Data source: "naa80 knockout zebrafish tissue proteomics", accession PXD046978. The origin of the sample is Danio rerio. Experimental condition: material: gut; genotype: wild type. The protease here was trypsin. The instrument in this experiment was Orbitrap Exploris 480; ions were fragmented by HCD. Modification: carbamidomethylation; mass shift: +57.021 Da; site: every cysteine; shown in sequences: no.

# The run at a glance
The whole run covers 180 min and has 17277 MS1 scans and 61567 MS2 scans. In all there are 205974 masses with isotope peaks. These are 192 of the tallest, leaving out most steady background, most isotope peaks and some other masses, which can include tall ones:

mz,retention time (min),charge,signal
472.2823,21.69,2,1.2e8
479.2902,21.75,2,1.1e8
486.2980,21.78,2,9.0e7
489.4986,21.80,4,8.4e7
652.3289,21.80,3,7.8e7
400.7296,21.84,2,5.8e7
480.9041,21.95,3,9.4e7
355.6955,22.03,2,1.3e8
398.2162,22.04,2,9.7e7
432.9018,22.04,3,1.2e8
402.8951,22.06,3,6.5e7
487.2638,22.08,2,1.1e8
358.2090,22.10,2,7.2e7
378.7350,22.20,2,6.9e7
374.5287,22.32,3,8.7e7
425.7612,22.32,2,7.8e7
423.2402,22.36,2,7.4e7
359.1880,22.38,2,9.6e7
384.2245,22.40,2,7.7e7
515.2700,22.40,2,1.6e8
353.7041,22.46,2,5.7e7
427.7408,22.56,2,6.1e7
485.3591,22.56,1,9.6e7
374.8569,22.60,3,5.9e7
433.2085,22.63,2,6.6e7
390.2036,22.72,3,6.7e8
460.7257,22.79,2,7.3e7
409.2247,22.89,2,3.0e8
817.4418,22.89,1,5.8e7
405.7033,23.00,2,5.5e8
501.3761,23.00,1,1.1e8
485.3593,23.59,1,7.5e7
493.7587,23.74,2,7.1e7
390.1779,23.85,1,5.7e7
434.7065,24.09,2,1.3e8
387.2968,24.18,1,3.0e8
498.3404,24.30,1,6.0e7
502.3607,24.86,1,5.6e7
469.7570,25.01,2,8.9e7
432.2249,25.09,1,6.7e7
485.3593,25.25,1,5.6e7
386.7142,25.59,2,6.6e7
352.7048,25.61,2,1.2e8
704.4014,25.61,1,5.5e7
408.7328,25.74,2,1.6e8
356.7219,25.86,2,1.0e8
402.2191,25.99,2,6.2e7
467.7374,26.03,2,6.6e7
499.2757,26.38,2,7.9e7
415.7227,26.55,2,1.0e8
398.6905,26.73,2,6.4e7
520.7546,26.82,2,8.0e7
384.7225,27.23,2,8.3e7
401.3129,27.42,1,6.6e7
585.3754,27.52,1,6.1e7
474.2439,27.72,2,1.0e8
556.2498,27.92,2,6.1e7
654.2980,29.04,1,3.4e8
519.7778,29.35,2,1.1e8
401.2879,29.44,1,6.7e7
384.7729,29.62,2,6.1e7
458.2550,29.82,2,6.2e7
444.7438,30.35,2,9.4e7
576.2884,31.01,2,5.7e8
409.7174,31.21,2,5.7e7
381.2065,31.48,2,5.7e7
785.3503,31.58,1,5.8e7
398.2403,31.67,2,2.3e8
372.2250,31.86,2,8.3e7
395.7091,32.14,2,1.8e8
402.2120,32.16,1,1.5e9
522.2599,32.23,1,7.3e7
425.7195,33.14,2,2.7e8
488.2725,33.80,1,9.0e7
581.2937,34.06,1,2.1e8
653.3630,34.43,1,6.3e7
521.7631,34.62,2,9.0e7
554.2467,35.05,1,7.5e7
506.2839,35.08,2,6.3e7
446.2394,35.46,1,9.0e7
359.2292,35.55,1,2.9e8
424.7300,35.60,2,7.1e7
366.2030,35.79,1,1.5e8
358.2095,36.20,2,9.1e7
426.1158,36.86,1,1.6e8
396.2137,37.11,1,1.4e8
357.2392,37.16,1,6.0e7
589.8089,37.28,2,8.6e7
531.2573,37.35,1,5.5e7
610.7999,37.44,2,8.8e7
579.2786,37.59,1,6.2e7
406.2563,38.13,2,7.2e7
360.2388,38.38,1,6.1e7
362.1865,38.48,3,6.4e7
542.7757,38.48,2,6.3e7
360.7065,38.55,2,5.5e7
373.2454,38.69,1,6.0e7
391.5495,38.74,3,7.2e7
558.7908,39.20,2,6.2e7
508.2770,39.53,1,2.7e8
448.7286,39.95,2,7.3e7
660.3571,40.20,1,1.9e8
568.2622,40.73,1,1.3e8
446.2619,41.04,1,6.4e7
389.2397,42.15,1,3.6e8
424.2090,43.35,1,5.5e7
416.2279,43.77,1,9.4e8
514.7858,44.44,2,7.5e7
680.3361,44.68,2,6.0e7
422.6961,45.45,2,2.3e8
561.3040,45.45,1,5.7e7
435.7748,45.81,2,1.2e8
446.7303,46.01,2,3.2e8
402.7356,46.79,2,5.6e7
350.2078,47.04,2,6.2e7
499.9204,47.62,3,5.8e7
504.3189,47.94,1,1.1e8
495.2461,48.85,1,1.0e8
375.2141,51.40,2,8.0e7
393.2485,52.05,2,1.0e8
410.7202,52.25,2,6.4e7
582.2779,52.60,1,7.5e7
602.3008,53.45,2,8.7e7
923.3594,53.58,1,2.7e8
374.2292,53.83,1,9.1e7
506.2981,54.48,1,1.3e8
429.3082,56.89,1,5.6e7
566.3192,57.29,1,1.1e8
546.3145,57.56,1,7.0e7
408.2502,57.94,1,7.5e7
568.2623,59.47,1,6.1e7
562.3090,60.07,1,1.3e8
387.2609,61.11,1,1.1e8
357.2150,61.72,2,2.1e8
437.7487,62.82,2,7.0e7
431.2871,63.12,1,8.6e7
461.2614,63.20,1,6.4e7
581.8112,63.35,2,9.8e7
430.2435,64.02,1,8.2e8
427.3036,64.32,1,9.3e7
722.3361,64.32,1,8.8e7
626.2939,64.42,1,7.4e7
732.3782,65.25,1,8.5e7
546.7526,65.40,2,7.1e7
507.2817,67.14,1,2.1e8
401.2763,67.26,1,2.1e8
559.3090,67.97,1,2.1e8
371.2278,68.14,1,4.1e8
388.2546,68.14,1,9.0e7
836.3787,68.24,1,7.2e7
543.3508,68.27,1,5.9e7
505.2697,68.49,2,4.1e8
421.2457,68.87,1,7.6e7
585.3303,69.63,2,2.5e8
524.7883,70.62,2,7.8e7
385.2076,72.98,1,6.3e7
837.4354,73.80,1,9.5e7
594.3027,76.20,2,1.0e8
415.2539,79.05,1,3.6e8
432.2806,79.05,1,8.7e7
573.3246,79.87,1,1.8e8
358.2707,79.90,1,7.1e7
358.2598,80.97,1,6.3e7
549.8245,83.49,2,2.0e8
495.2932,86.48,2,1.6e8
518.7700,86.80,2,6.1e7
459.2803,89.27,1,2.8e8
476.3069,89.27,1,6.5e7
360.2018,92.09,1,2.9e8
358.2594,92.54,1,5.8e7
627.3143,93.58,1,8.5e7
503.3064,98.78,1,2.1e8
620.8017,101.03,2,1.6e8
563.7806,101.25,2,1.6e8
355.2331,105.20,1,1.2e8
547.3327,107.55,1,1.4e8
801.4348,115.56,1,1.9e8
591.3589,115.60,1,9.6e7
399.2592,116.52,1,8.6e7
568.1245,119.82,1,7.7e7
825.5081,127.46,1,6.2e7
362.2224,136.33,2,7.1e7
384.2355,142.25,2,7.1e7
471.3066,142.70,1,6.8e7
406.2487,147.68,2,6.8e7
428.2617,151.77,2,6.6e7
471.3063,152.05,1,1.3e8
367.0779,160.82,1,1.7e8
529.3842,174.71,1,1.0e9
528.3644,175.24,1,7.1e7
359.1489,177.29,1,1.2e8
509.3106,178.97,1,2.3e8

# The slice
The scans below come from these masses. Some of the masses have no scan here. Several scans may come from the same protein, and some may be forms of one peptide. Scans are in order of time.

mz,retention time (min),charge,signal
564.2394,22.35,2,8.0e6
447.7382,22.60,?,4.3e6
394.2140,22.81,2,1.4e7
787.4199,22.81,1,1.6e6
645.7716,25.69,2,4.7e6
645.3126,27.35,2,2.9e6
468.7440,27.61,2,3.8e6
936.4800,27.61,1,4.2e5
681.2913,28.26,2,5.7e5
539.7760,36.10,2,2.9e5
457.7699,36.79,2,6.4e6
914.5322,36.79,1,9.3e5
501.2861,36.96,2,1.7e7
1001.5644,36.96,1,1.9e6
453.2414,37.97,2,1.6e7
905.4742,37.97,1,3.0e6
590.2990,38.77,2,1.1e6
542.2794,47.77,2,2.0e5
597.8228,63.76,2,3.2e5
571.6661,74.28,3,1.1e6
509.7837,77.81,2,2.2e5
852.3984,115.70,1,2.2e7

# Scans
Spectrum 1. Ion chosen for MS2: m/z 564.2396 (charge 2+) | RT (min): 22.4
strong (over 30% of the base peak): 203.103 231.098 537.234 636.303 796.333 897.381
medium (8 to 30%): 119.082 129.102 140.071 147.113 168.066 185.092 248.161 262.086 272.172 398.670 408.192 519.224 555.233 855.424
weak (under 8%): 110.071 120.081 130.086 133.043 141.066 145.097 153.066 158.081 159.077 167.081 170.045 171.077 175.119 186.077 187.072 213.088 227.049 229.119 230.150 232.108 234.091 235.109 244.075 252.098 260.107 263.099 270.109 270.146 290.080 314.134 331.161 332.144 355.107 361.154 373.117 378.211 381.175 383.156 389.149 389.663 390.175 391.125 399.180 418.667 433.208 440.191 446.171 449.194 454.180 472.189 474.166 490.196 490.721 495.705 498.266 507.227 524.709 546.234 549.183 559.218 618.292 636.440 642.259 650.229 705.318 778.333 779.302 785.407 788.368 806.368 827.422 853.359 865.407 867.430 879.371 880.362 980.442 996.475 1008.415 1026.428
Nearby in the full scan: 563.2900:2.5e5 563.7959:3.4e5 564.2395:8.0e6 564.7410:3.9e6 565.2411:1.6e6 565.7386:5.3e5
ID: TETCVECTK (99%)
Source protein: Vitellogenin 2 (vtg2, Q1MTC4)
Peak annotations:
  147.11 y1
  248.16 y2
  408.19 y3
  537.23 y4
  636.30 y5
  796.33 y6
  398.67 y6(2+)
  897.38 y7
  449.19 y7(2+)
  1026.43 y8
  231.10 b2
  332.14 b3
  129.10 y1-H2O
  130.09 y1-NH3
  230.15 y2-H2O
  519.22 y4-H2O
  618.29 y5-H2O
  779.30 y6-NH3
  389.66 y6-H2O(2+)
  879.37 y7-H2O
  880.36 y7-NH3
  440.19 y7-H2O(2+)
  1008.42 y8-H2O
  213.09 b2-H2O
  314.13 b3-H2O
  474.17 b4-H2O
  203.10 a2
  555.23 precursor-H2O(2+)
  229.12 internal-VE
  234.09 internal-TC-CO
  244.08 internal-TC-H2O
  260.11 internal-CV
  262.09 internal-TC
  290.08 internal-EC
  361.15 internal-TCV
  389.15 internal-CVE
  490.20 internal-ETCV
  549.18 internal-CVEC
  133.04 Imm-C(cam)

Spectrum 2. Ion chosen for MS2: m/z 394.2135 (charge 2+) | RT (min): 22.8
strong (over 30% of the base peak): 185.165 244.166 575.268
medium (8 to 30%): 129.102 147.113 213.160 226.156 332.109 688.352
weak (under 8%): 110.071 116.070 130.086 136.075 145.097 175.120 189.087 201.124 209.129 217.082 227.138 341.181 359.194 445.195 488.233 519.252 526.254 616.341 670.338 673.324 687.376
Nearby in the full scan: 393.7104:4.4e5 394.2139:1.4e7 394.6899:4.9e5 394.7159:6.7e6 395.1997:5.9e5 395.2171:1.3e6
ID: VISEDPK (99%)
Source protein: Vitellogenin 2 (vtg2, Q1MTC4)
Peak annotations:
  147.11 y1
  244.17 y2
  359.19 y3
  488.23 y4
  575.27 y5
  688.35 y6
  213.16 b2
  129.10 y1-H2O
  130.09 y1-NH3
  226.16 y2-H2O
  227.14 y2-NH3
  341.18 y3-H2O
  670.34 y6-H2O
  526.25 b5-H2O
  185.17 a2
  189.09 internal-SE-CO
  201.12 internal-IS
  217.08 internal-SE
  332.11 internal-SED
  445.20 internal-ISED

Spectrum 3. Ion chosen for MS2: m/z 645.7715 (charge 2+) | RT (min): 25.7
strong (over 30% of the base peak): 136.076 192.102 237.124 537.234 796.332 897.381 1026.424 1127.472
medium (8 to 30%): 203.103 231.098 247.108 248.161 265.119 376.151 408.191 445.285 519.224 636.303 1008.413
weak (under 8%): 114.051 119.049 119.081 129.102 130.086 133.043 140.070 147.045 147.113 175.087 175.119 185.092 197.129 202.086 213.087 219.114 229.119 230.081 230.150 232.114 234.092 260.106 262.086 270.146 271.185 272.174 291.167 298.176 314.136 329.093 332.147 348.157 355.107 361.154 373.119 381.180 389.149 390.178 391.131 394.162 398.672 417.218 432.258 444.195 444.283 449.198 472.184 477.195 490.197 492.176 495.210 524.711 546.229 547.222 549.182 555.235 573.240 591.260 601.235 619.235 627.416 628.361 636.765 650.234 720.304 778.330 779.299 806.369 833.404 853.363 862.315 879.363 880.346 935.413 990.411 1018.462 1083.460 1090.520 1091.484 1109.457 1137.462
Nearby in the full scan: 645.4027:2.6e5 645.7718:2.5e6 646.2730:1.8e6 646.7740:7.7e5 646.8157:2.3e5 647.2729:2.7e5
Compared with scan 1, the neutral mass is about 163.06 Da heavier. Recurring here: scan 1's y3, y4, y5, y6, y6(2+), y7, y7(2+) and y8. Shifted by that mass: that scan's b2 to 394.16 (b3 here), b3 to 495.21 (b4 here).
ID: YTETCVECTK (99%)
Source protein: Vitellogenin 2 (vtg2, Q1MTC4)
Peak annotations:
  147.11 y1
  248.16 y2
  408.19 y3
  537.23 y4
  636.30 y5
  796.33 y6
  398.67 y6(2+)
  897.38 y7
  449.20 y7(2+)
  1026.42 y8
  1127.47 y9
  265.12 b2
  394.16 b3
  495.21 b4
  129.10 y1-H2O
  130.09 y1-NH3
  230.15 y2-H2O
  390.18 y3-H2O
  519.22 y4-H2O
  778.33 y6-H2O
  879.36 y7-H2O
  1008.41 y8-H2O
  1109.46 y9-H2O
  555.24 y9-H2O(2+)
  247.11 b2-H2O
  376.15 b3-H2O
  477.20 b4-H2O
  237.12 a2
  636.77 precursor-H2O(2+)
  203.10 internal-TE-CO
  213.09 internal-TE-H2O
  229.12 internal-VE
  231.10 internal-TE
  232.11 internal-CV-CO
  234.09 internal-TC-CO
  260.11 internal-CV
  262.09 internal-TC
  314.14 internal-TET-H2O
  332.15 internal-TET
  361.15 internal-TCV
  373.12 internal-ETC-H2O
  389.15 internal-CVE
  391.13 internal-ETC
  490.20 internal-ETCV
  492.18 internal-TETC
  549.18 internal-CVEC
  133.04 Imm-C(cam)
  136.08 Imm-Y

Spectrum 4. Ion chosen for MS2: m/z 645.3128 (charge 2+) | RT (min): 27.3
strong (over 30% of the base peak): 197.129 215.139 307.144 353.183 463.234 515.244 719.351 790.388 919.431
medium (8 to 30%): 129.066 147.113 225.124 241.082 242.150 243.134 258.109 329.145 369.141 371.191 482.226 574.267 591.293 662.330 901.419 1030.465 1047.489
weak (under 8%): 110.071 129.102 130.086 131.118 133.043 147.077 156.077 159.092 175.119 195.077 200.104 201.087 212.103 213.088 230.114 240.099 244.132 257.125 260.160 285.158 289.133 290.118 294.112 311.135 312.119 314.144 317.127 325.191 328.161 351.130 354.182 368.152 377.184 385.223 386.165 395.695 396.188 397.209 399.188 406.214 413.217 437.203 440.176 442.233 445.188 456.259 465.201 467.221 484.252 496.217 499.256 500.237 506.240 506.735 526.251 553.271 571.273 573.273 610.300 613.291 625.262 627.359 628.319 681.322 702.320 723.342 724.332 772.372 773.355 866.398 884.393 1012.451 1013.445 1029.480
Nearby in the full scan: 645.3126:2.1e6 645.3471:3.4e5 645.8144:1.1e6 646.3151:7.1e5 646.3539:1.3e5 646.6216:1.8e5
ID: ELQEAGAQGVCK (99%)
Source protein: Vitellogenin 2 (vtg2, Q1MTC4)
Peak annotations:
  147.11 y1
  307.14 y2
  406.21 y3
  463.23 y4
  591.29 y5
  662.33 y6
  719.35 y7
  790.39 y8
  395.70 y8(2+)
  919.43 y9
  1047.49 y10
  243.13 b2
  371.19 b3
  500.24 b4
  571.27 b5
  129.10 y1-H2O
  130.09 y1-NH3
  289.13 y2-H2O
  290.12 y2-NH3
  574.27 y5-NH3
  702.32 y7-NH3
  773.36 y8-NH3
  901.42 y9-H2O
  1029.48 y10-H2O
  1030.47 y10-NH3
  515.24 y10-H2O(2+)
  225.12 b2-H2O
  353.18 b3-H2O
  482.23 b4-H2O
  681.32 b7-H2O
  866.40 b9-H2O
  215.14 a2
  129.07 internal-AG
  200.10 internal-AQ
  201.09 internal-EA
  230.11 internal-QE-CO
  240.10 internal-QE-H2O
  242.15 internal-LQ
  257.13 internal-GAQ
  258.11 internal-QE
  285.16 internal-QGV
  311.14 internal-QEA-H2O
  314.14 internal-GAQG
  317.13 internal-GVC
  328.16 internal-AGAQ
  329.15 internal-QEA
  386.17 internal-QEAG
  442.23 internal-LQEA
  445.19 internal-QGVC
  133.04 Imm-C(cam)

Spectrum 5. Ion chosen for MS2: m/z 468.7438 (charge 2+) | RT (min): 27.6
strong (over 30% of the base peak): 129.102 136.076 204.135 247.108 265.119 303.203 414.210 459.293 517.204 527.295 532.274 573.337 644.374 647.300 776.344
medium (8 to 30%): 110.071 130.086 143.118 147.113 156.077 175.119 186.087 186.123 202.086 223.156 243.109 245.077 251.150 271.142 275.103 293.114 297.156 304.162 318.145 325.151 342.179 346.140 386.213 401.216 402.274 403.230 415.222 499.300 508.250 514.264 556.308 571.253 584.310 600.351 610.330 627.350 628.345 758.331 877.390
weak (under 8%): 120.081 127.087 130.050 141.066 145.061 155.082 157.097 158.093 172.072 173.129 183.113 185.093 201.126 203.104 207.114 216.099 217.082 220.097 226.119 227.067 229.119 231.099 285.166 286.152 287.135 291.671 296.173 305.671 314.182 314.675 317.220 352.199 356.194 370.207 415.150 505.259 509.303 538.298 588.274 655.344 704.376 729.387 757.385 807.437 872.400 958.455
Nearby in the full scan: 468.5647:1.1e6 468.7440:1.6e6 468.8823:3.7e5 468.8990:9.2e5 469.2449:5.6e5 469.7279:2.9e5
ID: EYANGVVGK (99%)
Source protein: Vitellogenin 2 (vtg2, Q1MTC4)
Peak annotations:
  147.11 y1
  204.14 y2
  303.20 y3
  402.27 y4
  459.29 y5
  573.34 y6
  644.37 y7
  807.44 y8
  293.11 b2
  129.10 y1-H2O
  130.09 y1-NH3
  186.12 y2-H2O
  556.31 y6-NH3
  627.35 y7-NH3
  275.10 b2-H2O
  346.14 b3-H2O
  517.20 b5-H2O
  265.12 a2
  243.11 internal-ANG
  271.14 internal-NGV
  342.18 internal-ANGV
  370.21 internal-NGVV
  136.08 Imm-Y

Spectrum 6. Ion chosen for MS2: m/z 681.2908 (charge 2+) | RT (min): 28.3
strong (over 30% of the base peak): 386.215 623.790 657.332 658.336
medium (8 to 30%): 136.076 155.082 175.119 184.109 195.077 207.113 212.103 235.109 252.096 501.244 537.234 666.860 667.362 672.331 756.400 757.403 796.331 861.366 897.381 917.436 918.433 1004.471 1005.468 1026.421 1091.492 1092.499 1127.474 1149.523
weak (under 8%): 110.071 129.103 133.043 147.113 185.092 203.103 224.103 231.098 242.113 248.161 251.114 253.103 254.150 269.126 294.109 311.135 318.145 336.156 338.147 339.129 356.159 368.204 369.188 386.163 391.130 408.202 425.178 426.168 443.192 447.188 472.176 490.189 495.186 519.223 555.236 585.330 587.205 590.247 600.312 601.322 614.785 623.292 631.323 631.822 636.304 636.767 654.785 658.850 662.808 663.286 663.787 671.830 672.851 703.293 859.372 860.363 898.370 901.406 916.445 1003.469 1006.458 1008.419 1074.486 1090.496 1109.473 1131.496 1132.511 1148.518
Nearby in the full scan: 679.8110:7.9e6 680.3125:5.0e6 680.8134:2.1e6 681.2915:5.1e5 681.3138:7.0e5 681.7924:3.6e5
Compared with scan 3, the neutral mass is about 71.04 Da heavier. Shared peaks include scan 3's y1, y2, y4, y5, y6, y7, y8 and y9. Moved by the same mass: that scan's b2 to 336.16 (b3 here).
ID: AYTETCVECTK (99%)
Source protein: Vitellogenin 2 (vtg2, Q1MTC4)
Peak annotations:
  147.11 y1
  248.16 y2
  537.23 y4
  636.30 y5
  796.33 y6
  897.38 y7
  1026.42 y8
  1127.47 y9
  235.11 b2
  336.16 b3
  129.10 y1-H2O
  519.22 y4-H2O
  1008.42 y8-H2O
  555.24 y9-H2O(2+)
  636.77 y10-H2O(2+)
  318.15 b3-H2O
  447.19 b4-H2O
  207.11 a2
  133.04 Imm-C(cam)
  136.08 Imm-Y

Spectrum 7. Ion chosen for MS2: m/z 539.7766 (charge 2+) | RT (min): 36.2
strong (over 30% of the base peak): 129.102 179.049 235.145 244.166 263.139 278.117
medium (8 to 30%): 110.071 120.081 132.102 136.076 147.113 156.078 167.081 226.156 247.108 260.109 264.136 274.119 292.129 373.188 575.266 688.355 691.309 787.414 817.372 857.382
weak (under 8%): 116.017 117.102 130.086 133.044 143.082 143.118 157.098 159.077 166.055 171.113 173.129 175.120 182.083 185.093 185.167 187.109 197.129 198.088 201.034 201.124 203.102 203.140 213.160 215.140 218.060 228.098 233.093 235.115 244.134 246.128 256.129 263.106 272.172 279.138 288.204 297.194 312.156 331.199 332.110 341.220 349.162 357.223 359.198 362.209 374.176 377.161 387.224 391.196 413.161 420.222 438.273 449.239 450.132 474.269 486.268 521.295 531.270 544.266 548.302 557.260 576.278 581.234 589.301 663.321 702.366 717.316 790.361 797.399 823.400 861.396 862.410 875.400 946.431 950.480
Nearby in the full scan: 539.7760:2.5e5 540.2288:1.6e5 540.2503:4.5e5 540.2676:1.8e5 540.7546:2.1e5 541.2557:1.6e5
Compared with scan 2, the neutral mass is about 291.13 Da heavier. The peaks in common include that scan's y1, y2, y3, y5 and y6.
ID: QYVISEDPK (99%)
Source protein: Vitellogenin 2 (vtg2, Q1MTC4)
Peak annotations:
  147.11 y1
  244.17 y2
  359.20 y3
  575.27 y5
  688.36 y6
  787.41 y7
  950.48 y8
  292.13 b2
  391.20 b3
  129.10 y1-H2O
  130.09 y1-NH3
  226.16 y2-H2O
  557.26 y5-H2O
  274.12 b2-H2O
  373.19 b3-H2O
  374.18 b3-NH3
  486.27 b4-H2O
  817.37 b7-H2O
  264.14 a2
  332.11 internal-SED
  136.08 Imm-Y

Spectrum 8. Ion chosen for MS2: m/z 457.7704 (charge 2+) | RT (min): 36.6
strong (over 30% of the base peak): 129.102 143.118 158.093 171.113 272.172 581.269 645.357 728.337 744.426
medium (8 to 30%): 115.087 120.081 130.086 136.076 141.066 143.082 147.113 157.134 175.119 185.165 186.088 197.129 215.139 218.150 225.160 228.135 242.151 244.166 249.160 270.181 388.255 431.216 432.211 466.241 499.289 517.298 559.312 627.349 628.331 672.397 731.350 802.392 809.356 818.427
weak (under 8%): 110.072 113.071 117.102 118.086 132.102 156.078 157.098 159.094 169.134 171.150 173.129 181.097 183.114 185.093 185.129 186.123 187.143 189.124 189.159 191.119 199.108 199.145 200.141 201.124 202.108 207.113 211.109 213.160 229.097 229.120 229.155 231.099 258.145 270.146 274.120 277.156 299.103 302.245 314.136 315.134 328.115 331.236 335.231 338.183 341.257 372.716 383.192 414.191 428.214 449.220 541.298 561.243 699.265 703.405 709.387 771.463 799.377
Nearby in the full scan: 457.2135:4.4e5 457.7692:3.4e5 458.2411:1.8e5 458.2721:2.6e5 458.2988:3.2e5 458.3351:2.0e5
ID: GIVQEGLAK (99%)
Source protein: Vitellogenin 2 (vtg2, Q1MTC4)
Peak annotations:
  147.11 y1
  218.15 y2
  331.24 y3
  388.26 y4
  517.30 y5
  645.36 y6
  744.43 y7
  372.72 y7(2+)
  171.11 b2
  270.18 b3
  129.10 y1-H2O
  130.09 y1-NH3
  200.14 y2-H2O
  201.12 y2-NH3
  499.29 y5-H2O
  627.35 y6-H2O
  628.33 y6-NH3
  143.12 a2
  242.15 internal-GLA
  428.21 internal-QEGL

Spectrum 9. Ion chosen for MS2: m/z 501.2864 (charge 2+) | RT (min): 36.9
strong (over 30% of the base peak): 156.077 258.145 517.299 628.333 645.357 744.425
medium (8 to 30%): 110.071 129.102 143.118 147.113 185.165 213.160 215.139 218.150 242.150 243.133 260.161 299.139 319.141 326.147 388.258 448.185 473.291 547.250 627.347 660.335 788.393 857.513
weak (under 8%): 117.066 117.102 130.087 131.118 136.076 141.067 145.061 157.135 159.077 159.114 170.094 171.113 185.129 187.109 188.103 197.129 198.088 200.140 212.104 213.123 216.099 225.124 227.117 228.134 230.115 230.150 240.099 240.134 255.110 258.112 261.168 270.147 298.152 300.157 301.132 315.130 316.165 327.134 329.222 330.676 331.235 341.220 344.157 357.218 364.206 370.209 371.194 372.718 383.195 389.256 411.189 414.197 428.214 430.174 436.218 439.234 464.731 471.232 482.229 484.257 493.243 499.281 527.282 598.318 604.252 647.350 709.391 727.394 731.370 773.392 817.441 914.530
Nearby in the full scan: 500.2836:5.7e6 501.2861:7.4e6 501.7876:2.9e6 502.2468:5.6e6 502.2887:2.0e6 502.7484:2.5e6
Against scan 8, this peptide measures about 87.03 Da heavier. Shared peaks include that scan's y1, y2, y3, y4, y5, y6, y7 and y7(2+). Moved by the same mass: that scan's b2 to 258.15 (b3 here), b3 to 357.22 (b4 here).
ID: SGIVQEGLAK (99%)
Source protein: Vitellogenin 2 (vtg2, Q1MTC4)
Peak annotations:
  147.11 y1
  218.15 y2
  331.24 y3
  388.26 y4
  517.30 y5
  645.36 y6
  744.43 y7
  372.72 y7(2+)
  857.51 y8
  914.53 y9
  145.06 b2
  258.15 b3
  357.22 b4
  129.10 y1-H2O
  130.09 y1-NH3
  200.14 y2-H2O
  627.35 y6-H2O
  628.33 y6-NH3
  727.39 y7-NH3
  364.21 y7-NH3(2+)
  240.13 b3-H2O
  117.07 a2
  230.15 a3
  143.12 internal-GI-CO
  157.14 internal-LA-CO
  171.11 internal-GI
  185.13 internal-LA
  185.17 internal-IV-CO
  213.16 internal-IV
  228.13 internal-VQ
  242.15 internal-GLA
  300.16 internal-EGL
  315.13 internal-QEG
  341.22 internal-IVQ
  371.19 internal-EGLA
  414.20 internal-VQEG
  428.21 internal-QEGL

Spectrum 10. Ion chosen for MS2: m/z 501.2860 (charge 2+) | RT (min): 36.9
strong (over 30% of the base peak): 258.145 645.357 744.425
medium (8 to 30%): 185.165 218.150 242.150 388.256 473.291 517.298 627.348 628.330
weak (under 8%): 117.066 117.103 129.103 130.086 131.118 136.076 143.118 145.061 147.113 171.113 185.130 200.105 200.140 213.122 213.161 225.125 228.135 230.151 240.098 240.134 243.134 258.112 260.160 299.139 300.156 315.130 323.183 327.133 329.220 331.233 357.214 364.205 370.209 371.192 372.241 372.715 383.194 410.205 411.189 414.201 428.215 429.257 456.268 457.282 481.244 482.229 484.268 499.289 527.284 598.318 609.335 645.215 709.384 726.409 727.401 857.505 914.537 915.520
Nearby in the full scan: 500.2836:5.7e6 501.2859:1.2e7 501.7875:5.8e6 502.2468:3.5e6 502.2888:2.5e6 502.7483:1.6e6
Same precursor as scan 9 and at about the same time. Recurring here: that scan's y3, y4, y5, y6, y7, y7(2+), y8 and y9.
ID: SGIVQEGLAK (99%)
Source protein: Vitellogenin 2 (vtg2, Q1MTC4)
Peak annotations:
  147.11 y1
  218.15 y2
  331.23 y3
  388.26 y4
  517.30 y5
  645.36 y6
  323.18 y6(2+)
  744.43 y7
  372.72 y7(2+)
  857.51 y8
  429.26 y8(2+)
  914.54 y9
  145.06 b2
  258.15 b3
  357.21 b4
  129.10 y1-H2O
  130.09 y1-NH3
  200.14 y2-H2O
  499.29 y5-H2O
  627.35 y6-H2O
  628.33 y6-NH3
  726.41 y7-H2O
  727.40 y7-NH3
  364.21 y7-NH3(2+)
  240.13 b3-H2O
  117.07 a2
  230.15 a3
  329.22 a4
  143.12 internal-GI-CO
  171.11 internal-GI
  185.13 internal-LA
  185.17 internal-IV-CO
  213.16 internal-IV
  228.14 internal-VQ
  242.15 internal-GLA
  300.16 internal-EGL
  315.13 internal-QEG
  371.19 internal-EGLA
  414.20 internal-VQEG
  428.22 internal-QEGL

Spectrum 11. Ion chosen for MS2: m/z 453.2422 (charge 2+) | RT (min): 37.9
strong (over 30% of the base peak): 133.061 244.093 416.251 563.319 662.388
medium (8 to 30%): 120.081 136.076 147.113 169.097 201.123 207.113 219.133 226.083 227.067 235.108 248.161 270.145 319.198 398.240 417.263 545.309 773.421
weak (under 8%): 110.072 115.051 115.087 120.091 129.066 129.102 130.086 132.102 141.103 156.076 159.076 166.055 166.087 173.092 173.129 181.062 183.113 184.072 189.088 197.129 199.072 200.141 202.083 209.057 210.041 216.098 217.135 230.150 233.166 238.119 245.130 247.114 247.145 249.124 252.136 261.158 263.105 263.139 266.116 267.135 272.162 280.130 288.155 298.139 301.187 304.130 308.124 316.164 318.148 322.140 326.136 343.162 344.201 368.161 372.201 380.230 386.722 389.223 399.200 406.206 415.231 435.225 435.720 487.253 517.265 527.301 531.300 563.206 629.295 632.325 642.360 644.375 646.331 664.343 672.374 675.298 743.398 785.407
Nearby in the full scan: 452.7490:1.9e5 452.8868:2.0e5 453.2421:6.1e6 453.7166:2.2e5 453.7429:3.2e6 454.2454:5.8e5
ID: DQVFPATK (99%)
Source protein: Vitellogenin 2 (vtg2, Q1MTC4)
Peak annotations:
  147.11 y1
  248.16 y2
  319.20 y3
  416.25 y4
  563.32 y5
  662.39 y6
  244.09 b2
  343.16 b3
  129.10 y1-H2O
  130.09 y1-NH3
  230.15 y2-H2O
  301.19 y3-H2O
  398.24 y4-H2O
  545.31 y5-H2O
  644.38 y6-H2O
  773.42 y7-NH3
  386.72 y7-H2O(2+)
  226.08 b2-H2O
  227.07 b2-NH3
  326.14 b3-NH3
  216.10 a2
  141.10 internal-PA-CO
  169.10 internal-PA
  173.09 internal-AT
  217.14 internal-FP-CO
  245.13 internal-FP
  247.15 internal-VF
  252.14 internal-PAT-H2O
  270.15 internal-PAT
  316.16 internal-FPA
  415.23 internal-VFPA
  120.08 Imm-F

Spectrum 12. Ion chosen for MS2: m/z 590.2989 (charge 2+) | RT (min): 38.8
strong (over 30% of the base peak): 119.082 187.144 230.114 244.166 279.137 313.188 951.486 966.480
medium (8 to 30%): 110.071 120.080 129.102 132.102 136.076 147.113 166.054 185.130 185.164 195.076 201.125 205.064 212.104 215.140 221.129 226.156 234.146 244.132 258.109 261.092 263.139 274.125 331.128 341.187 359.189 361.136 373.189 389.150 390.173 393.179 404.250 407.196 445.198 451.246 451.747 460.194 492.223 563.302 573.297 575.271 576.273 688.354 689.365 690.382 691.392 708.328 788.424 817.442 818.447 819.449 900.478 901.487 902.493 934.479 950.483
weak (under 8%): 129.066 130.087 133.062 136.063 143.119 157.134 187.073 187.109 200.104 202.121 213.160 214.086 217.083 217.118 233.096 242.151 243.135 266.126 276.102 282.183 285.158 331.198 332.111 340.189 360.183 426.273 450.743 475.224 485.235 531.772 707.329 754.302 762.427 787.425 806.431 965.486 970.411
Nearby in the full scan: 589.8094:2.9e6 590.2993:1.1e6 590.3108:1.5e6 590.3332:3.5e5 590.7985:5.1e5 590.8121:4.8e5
Compared with scan 7, the neutral mass is about 101.04 Da heavier. The peaks in common include scan 7's y1, y2, y3, y5, y6, y7 and y8. Shifted by that mass: scan 7's b2 to 393.18 (b3 here).
ID: TQYVISEDPK (99%)
Source protein: Vitellogenin 2 (vtg2, Q1MTC4)
Peak annotations:
  147.11 y1
  244.17 y2
  359.19 y3
  575.27 y5
  688.35 y6
  787.43 y7
  950.48 y8
  230.11 b2
  393.18 b3
  129.10 y1-H2O
  130.09 y1-NH3
  226.16 y2-H2O
  341.19 y3-H2O
  279.14 y5-H2O(2+)
  212.10 b2-H2O
  475.22 b4-NH3
  202.12 a2
  332.11 internal-SED
  136.08 Imm-Y

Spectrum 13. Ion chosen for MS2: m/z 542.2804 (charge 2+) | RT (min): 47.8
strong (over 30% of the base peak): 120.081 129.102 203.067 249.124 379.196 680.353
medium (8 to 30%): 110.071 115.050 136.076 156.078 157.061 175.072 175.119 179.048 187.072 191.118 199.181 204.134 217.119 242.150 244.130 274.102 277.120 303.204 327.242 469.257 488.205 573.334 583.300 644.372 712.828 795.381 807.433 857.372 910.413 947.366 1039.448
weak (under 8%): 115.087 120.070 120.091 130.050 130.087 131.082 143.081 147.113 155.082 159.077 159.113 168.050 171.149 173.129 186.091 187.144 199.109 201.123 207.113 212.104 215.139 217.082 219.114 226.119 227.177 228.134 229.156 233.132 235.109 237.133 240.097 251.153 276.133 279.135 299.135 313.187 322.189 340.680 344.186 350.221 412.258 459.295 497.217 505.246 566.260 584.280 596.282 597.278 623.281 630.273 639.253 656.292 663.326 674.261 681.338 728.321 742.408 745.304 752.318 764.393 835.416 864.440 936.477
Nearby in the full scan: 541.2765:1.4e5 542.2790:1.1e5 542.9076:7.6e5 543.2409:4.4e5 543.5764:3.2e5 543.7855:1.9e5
Compared with scan 5, this peptide measures about 147.07 Da heavier. The peaks in common include scan 5's y1, y2, y3, y5, y6, y7 and y8.
ID: FEYANGVVGK (99%)
Source protein: Vitellogenin 2 (vtg2, Q1MTC4)
Peak annotations:
  147.11 y1
  204.13 y2
  303.20 y3
  459.30 y5
  573.33 y6
  644.37 y7
  807.43 y8
  936.48 y9
  277.12 b2
  129.10 y1-H2O
  130.09 y1-NH3
  249.12 a2
  313.19 internal-GVVG
  120.08 Imm-F
  136.08 Imm-Y

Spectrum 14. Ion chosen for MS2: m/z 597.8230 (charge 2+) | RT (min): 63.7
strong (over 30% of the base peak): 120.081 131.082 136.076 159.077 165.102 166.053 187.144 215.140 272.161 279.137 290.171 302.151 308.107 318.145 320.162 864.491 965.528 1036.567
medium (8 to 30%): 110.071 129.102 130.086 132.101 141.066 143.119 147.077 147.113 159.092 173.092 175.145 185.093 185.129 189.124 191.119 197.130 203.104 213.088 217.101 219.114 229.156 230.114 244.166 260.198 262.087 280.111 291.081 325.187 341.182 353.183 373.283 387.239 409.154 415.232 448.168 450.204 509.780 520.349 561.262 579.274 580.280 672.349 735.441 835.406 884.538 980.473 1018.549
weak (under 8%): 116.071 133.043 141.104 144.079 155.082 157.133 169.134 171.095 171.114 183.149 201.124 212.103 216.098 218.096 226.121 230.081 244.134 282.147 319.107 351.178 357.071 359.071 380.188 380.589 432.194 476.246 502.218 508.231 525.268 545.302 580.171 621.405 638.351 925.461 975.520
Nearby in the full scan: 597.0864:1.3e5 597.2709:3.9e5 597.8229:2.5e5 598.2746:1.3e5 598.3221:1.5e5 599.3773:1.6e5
ID: SAATENTFLLK (99%)
Source protein: Vitellogenin 2 (vtg2, Q1MTC4)
Peak annotations:
  147.11 y1
  260.20 y2
  373.28 y3
  520.35 y4
  621.41 y5
  735.44 y6
  864.49 y7
  965.53 y8
  1036.57 y9
  159.08 b2
  230.11 b3
  129.10 y1-H2O
  130.09 y1-NH3
  1018.55 y9-H2O
  509.78 y9-H2O(2+)
  545.30 y10-H2O(2+)
  141.07 b2-H2O
  212.10 b3-H2O
  131.08 a2
  120.08 Imm-F

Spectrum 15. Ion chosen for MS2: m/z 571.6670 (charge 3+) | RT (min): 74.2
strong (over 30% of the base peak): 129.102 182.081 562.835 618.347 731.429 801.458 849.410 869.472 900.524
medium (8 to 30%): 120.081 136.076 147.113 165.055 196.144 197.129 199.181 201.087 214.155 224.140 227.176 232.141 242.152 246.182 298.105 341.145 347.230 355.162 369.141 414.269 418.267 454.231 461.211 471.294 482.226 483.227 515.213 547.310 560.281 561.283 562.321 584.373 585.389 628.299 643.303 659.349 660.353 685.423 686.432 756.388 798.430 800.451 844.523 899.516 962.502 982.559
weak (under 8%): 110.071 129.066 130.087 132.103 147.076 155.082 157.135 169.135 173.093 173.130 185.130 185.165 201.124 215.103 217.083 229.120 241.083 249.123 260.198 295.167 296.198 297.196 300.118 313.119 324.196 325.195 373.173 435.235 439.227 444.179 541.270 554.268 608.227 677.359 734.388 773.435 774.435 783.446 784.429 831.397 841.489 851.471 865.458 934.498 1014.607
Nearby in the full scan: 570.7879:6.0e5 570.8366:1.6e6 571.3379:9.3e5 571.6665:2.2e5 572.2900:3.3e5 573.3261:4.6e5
ID: IIKPSDSGALIAEATVK (99%)
Source protein: Vitellogenin 2 (vtg2, Q1MTC4)
Peak annotations:
  147.11 y1
  246.18 y2
  347.23 y3
  418.27 y4
  547.31 y5
  618.35 y6
  731.43 y7
  844.52 y8
  800.45 y16(2+)
  227.18 b2
  798.43 b8
  869.47 b9
  435.24 b9(2+)
  982.56 b10
  129.10 y1-H2O
  130.09 y1-NH3
  201.12 y4-NH3(2+)
  169.14 b3-H2O(2+)
  851.47 b9-H2O
  199.18 a2
  242.15 internal-GAL
  300.12 internal-PSD
  373.17 internal-AEAT
  515.21 internal-PSDSGA

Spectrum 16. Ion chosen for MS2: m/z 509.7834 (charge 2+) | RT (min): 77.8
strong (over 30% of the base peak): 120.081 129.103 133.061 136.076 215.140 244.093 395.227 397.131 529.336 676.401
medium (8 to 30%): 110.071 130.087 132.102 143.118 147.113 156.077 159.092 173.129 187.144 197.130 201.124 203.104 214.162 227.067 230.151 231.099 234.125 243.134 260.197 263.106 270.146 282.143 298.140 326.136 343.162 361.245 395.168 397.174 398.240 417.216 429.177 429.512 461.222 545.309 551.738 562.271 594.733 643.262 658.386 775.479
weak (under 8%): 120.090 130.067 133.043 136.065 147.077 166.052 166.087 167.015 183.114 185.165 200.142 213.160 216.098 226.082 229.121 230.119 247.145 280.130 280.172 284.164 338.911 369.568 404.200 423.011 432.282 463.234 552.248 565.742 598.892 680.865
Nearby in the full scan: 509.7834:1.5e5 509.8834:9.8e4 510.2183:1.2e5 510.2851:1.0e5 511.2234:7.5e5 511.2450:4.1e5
Against scan 11, this peptide measures about 113.08 Da heavier. Recurring here: scan 11's b2 and b3. Moved by the same mass: scan 11's y1 to 260.20 (y2 here), y2 to 361.25 (y3 here), y3 to 432.28 (y4 here), y4 to 529.34 (y5 here), y5 to 676.40 (y6 here).
ID: DQVFPATKL (99%)
Source protein: Vitellogenin 2 (vtg2, Q1MTC4)
Peak annotations:
  132.10 y1
  260.20 y2
  361.25 y3
  432.28 y4
  529.34 y5
  676.40 y6
  775.48 y7
  244.09 b2
  343.16 b3
  658.39 y6-H2O
  226.08 b2-H2O
  227.07 b2-NH3
  326.14 b3-NH3
  216.10 a2
  270.15 internal-PAT
  398.24 internal-PATK
  417.22 internal-FPAT
  120.08 Imm-F

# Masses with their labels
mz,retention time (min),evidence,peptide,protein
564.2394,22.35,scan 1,TETCVECTK,vtg2
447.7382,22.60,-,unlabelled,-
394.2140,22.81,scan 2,VISEDPK,vtg2
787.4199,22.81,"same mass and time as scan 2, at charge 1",VISEDPK,vtg2
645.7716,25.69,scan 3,YTETCVECTK,vtg2
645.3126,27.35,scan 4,ELQEAGAQGVCK,vtg2
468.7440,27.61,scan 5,EYANGVVGK,vtg2
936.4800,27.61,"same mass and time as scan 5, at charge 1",EYANGVVGK,vtg2
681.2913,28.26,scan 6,AYTETCVECTK,vtg2
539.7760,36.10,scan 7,QYVISEDPK,vtg2
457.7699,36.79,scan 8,GIVQEGLAK,vtg2
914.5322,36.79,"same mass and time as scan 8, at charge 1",GIVQEGLAK,vtg2
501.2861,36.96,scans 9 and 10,SGIVQEGLAK,vtg2
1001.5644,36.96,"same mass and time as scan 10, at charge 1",SGIVQEGLAK,vtg2
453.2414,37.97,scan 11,DQVFPATK,vtg2
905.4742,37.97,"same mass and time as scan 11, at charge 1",DQVFPATK,vtg2
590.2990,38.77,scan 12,TQYVISEDPK,vtg2
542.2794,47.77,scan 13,FEYANGVVGK,vtg2
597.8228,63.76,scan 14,SAATENTFLLK,vtg2
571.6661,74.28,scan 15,IIKPSDSGALIAEATVK,vtg2
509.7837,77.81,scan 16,DQVFPATKL,vtg2
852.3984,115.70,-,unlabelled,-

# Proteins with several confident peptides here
- Scans 1, 2, 3, 4, 5, 6, 7, 8, 9, 10, 11, 12, 13, 14, 15 and 16: 15 peptides of Vitellogenin 2 (vtg2, Q1MTC4). These scans cover residues 40-49, 61-71, 87-95, 109-118, 152-173, 199-209 and 223-239 of its 1631 residues.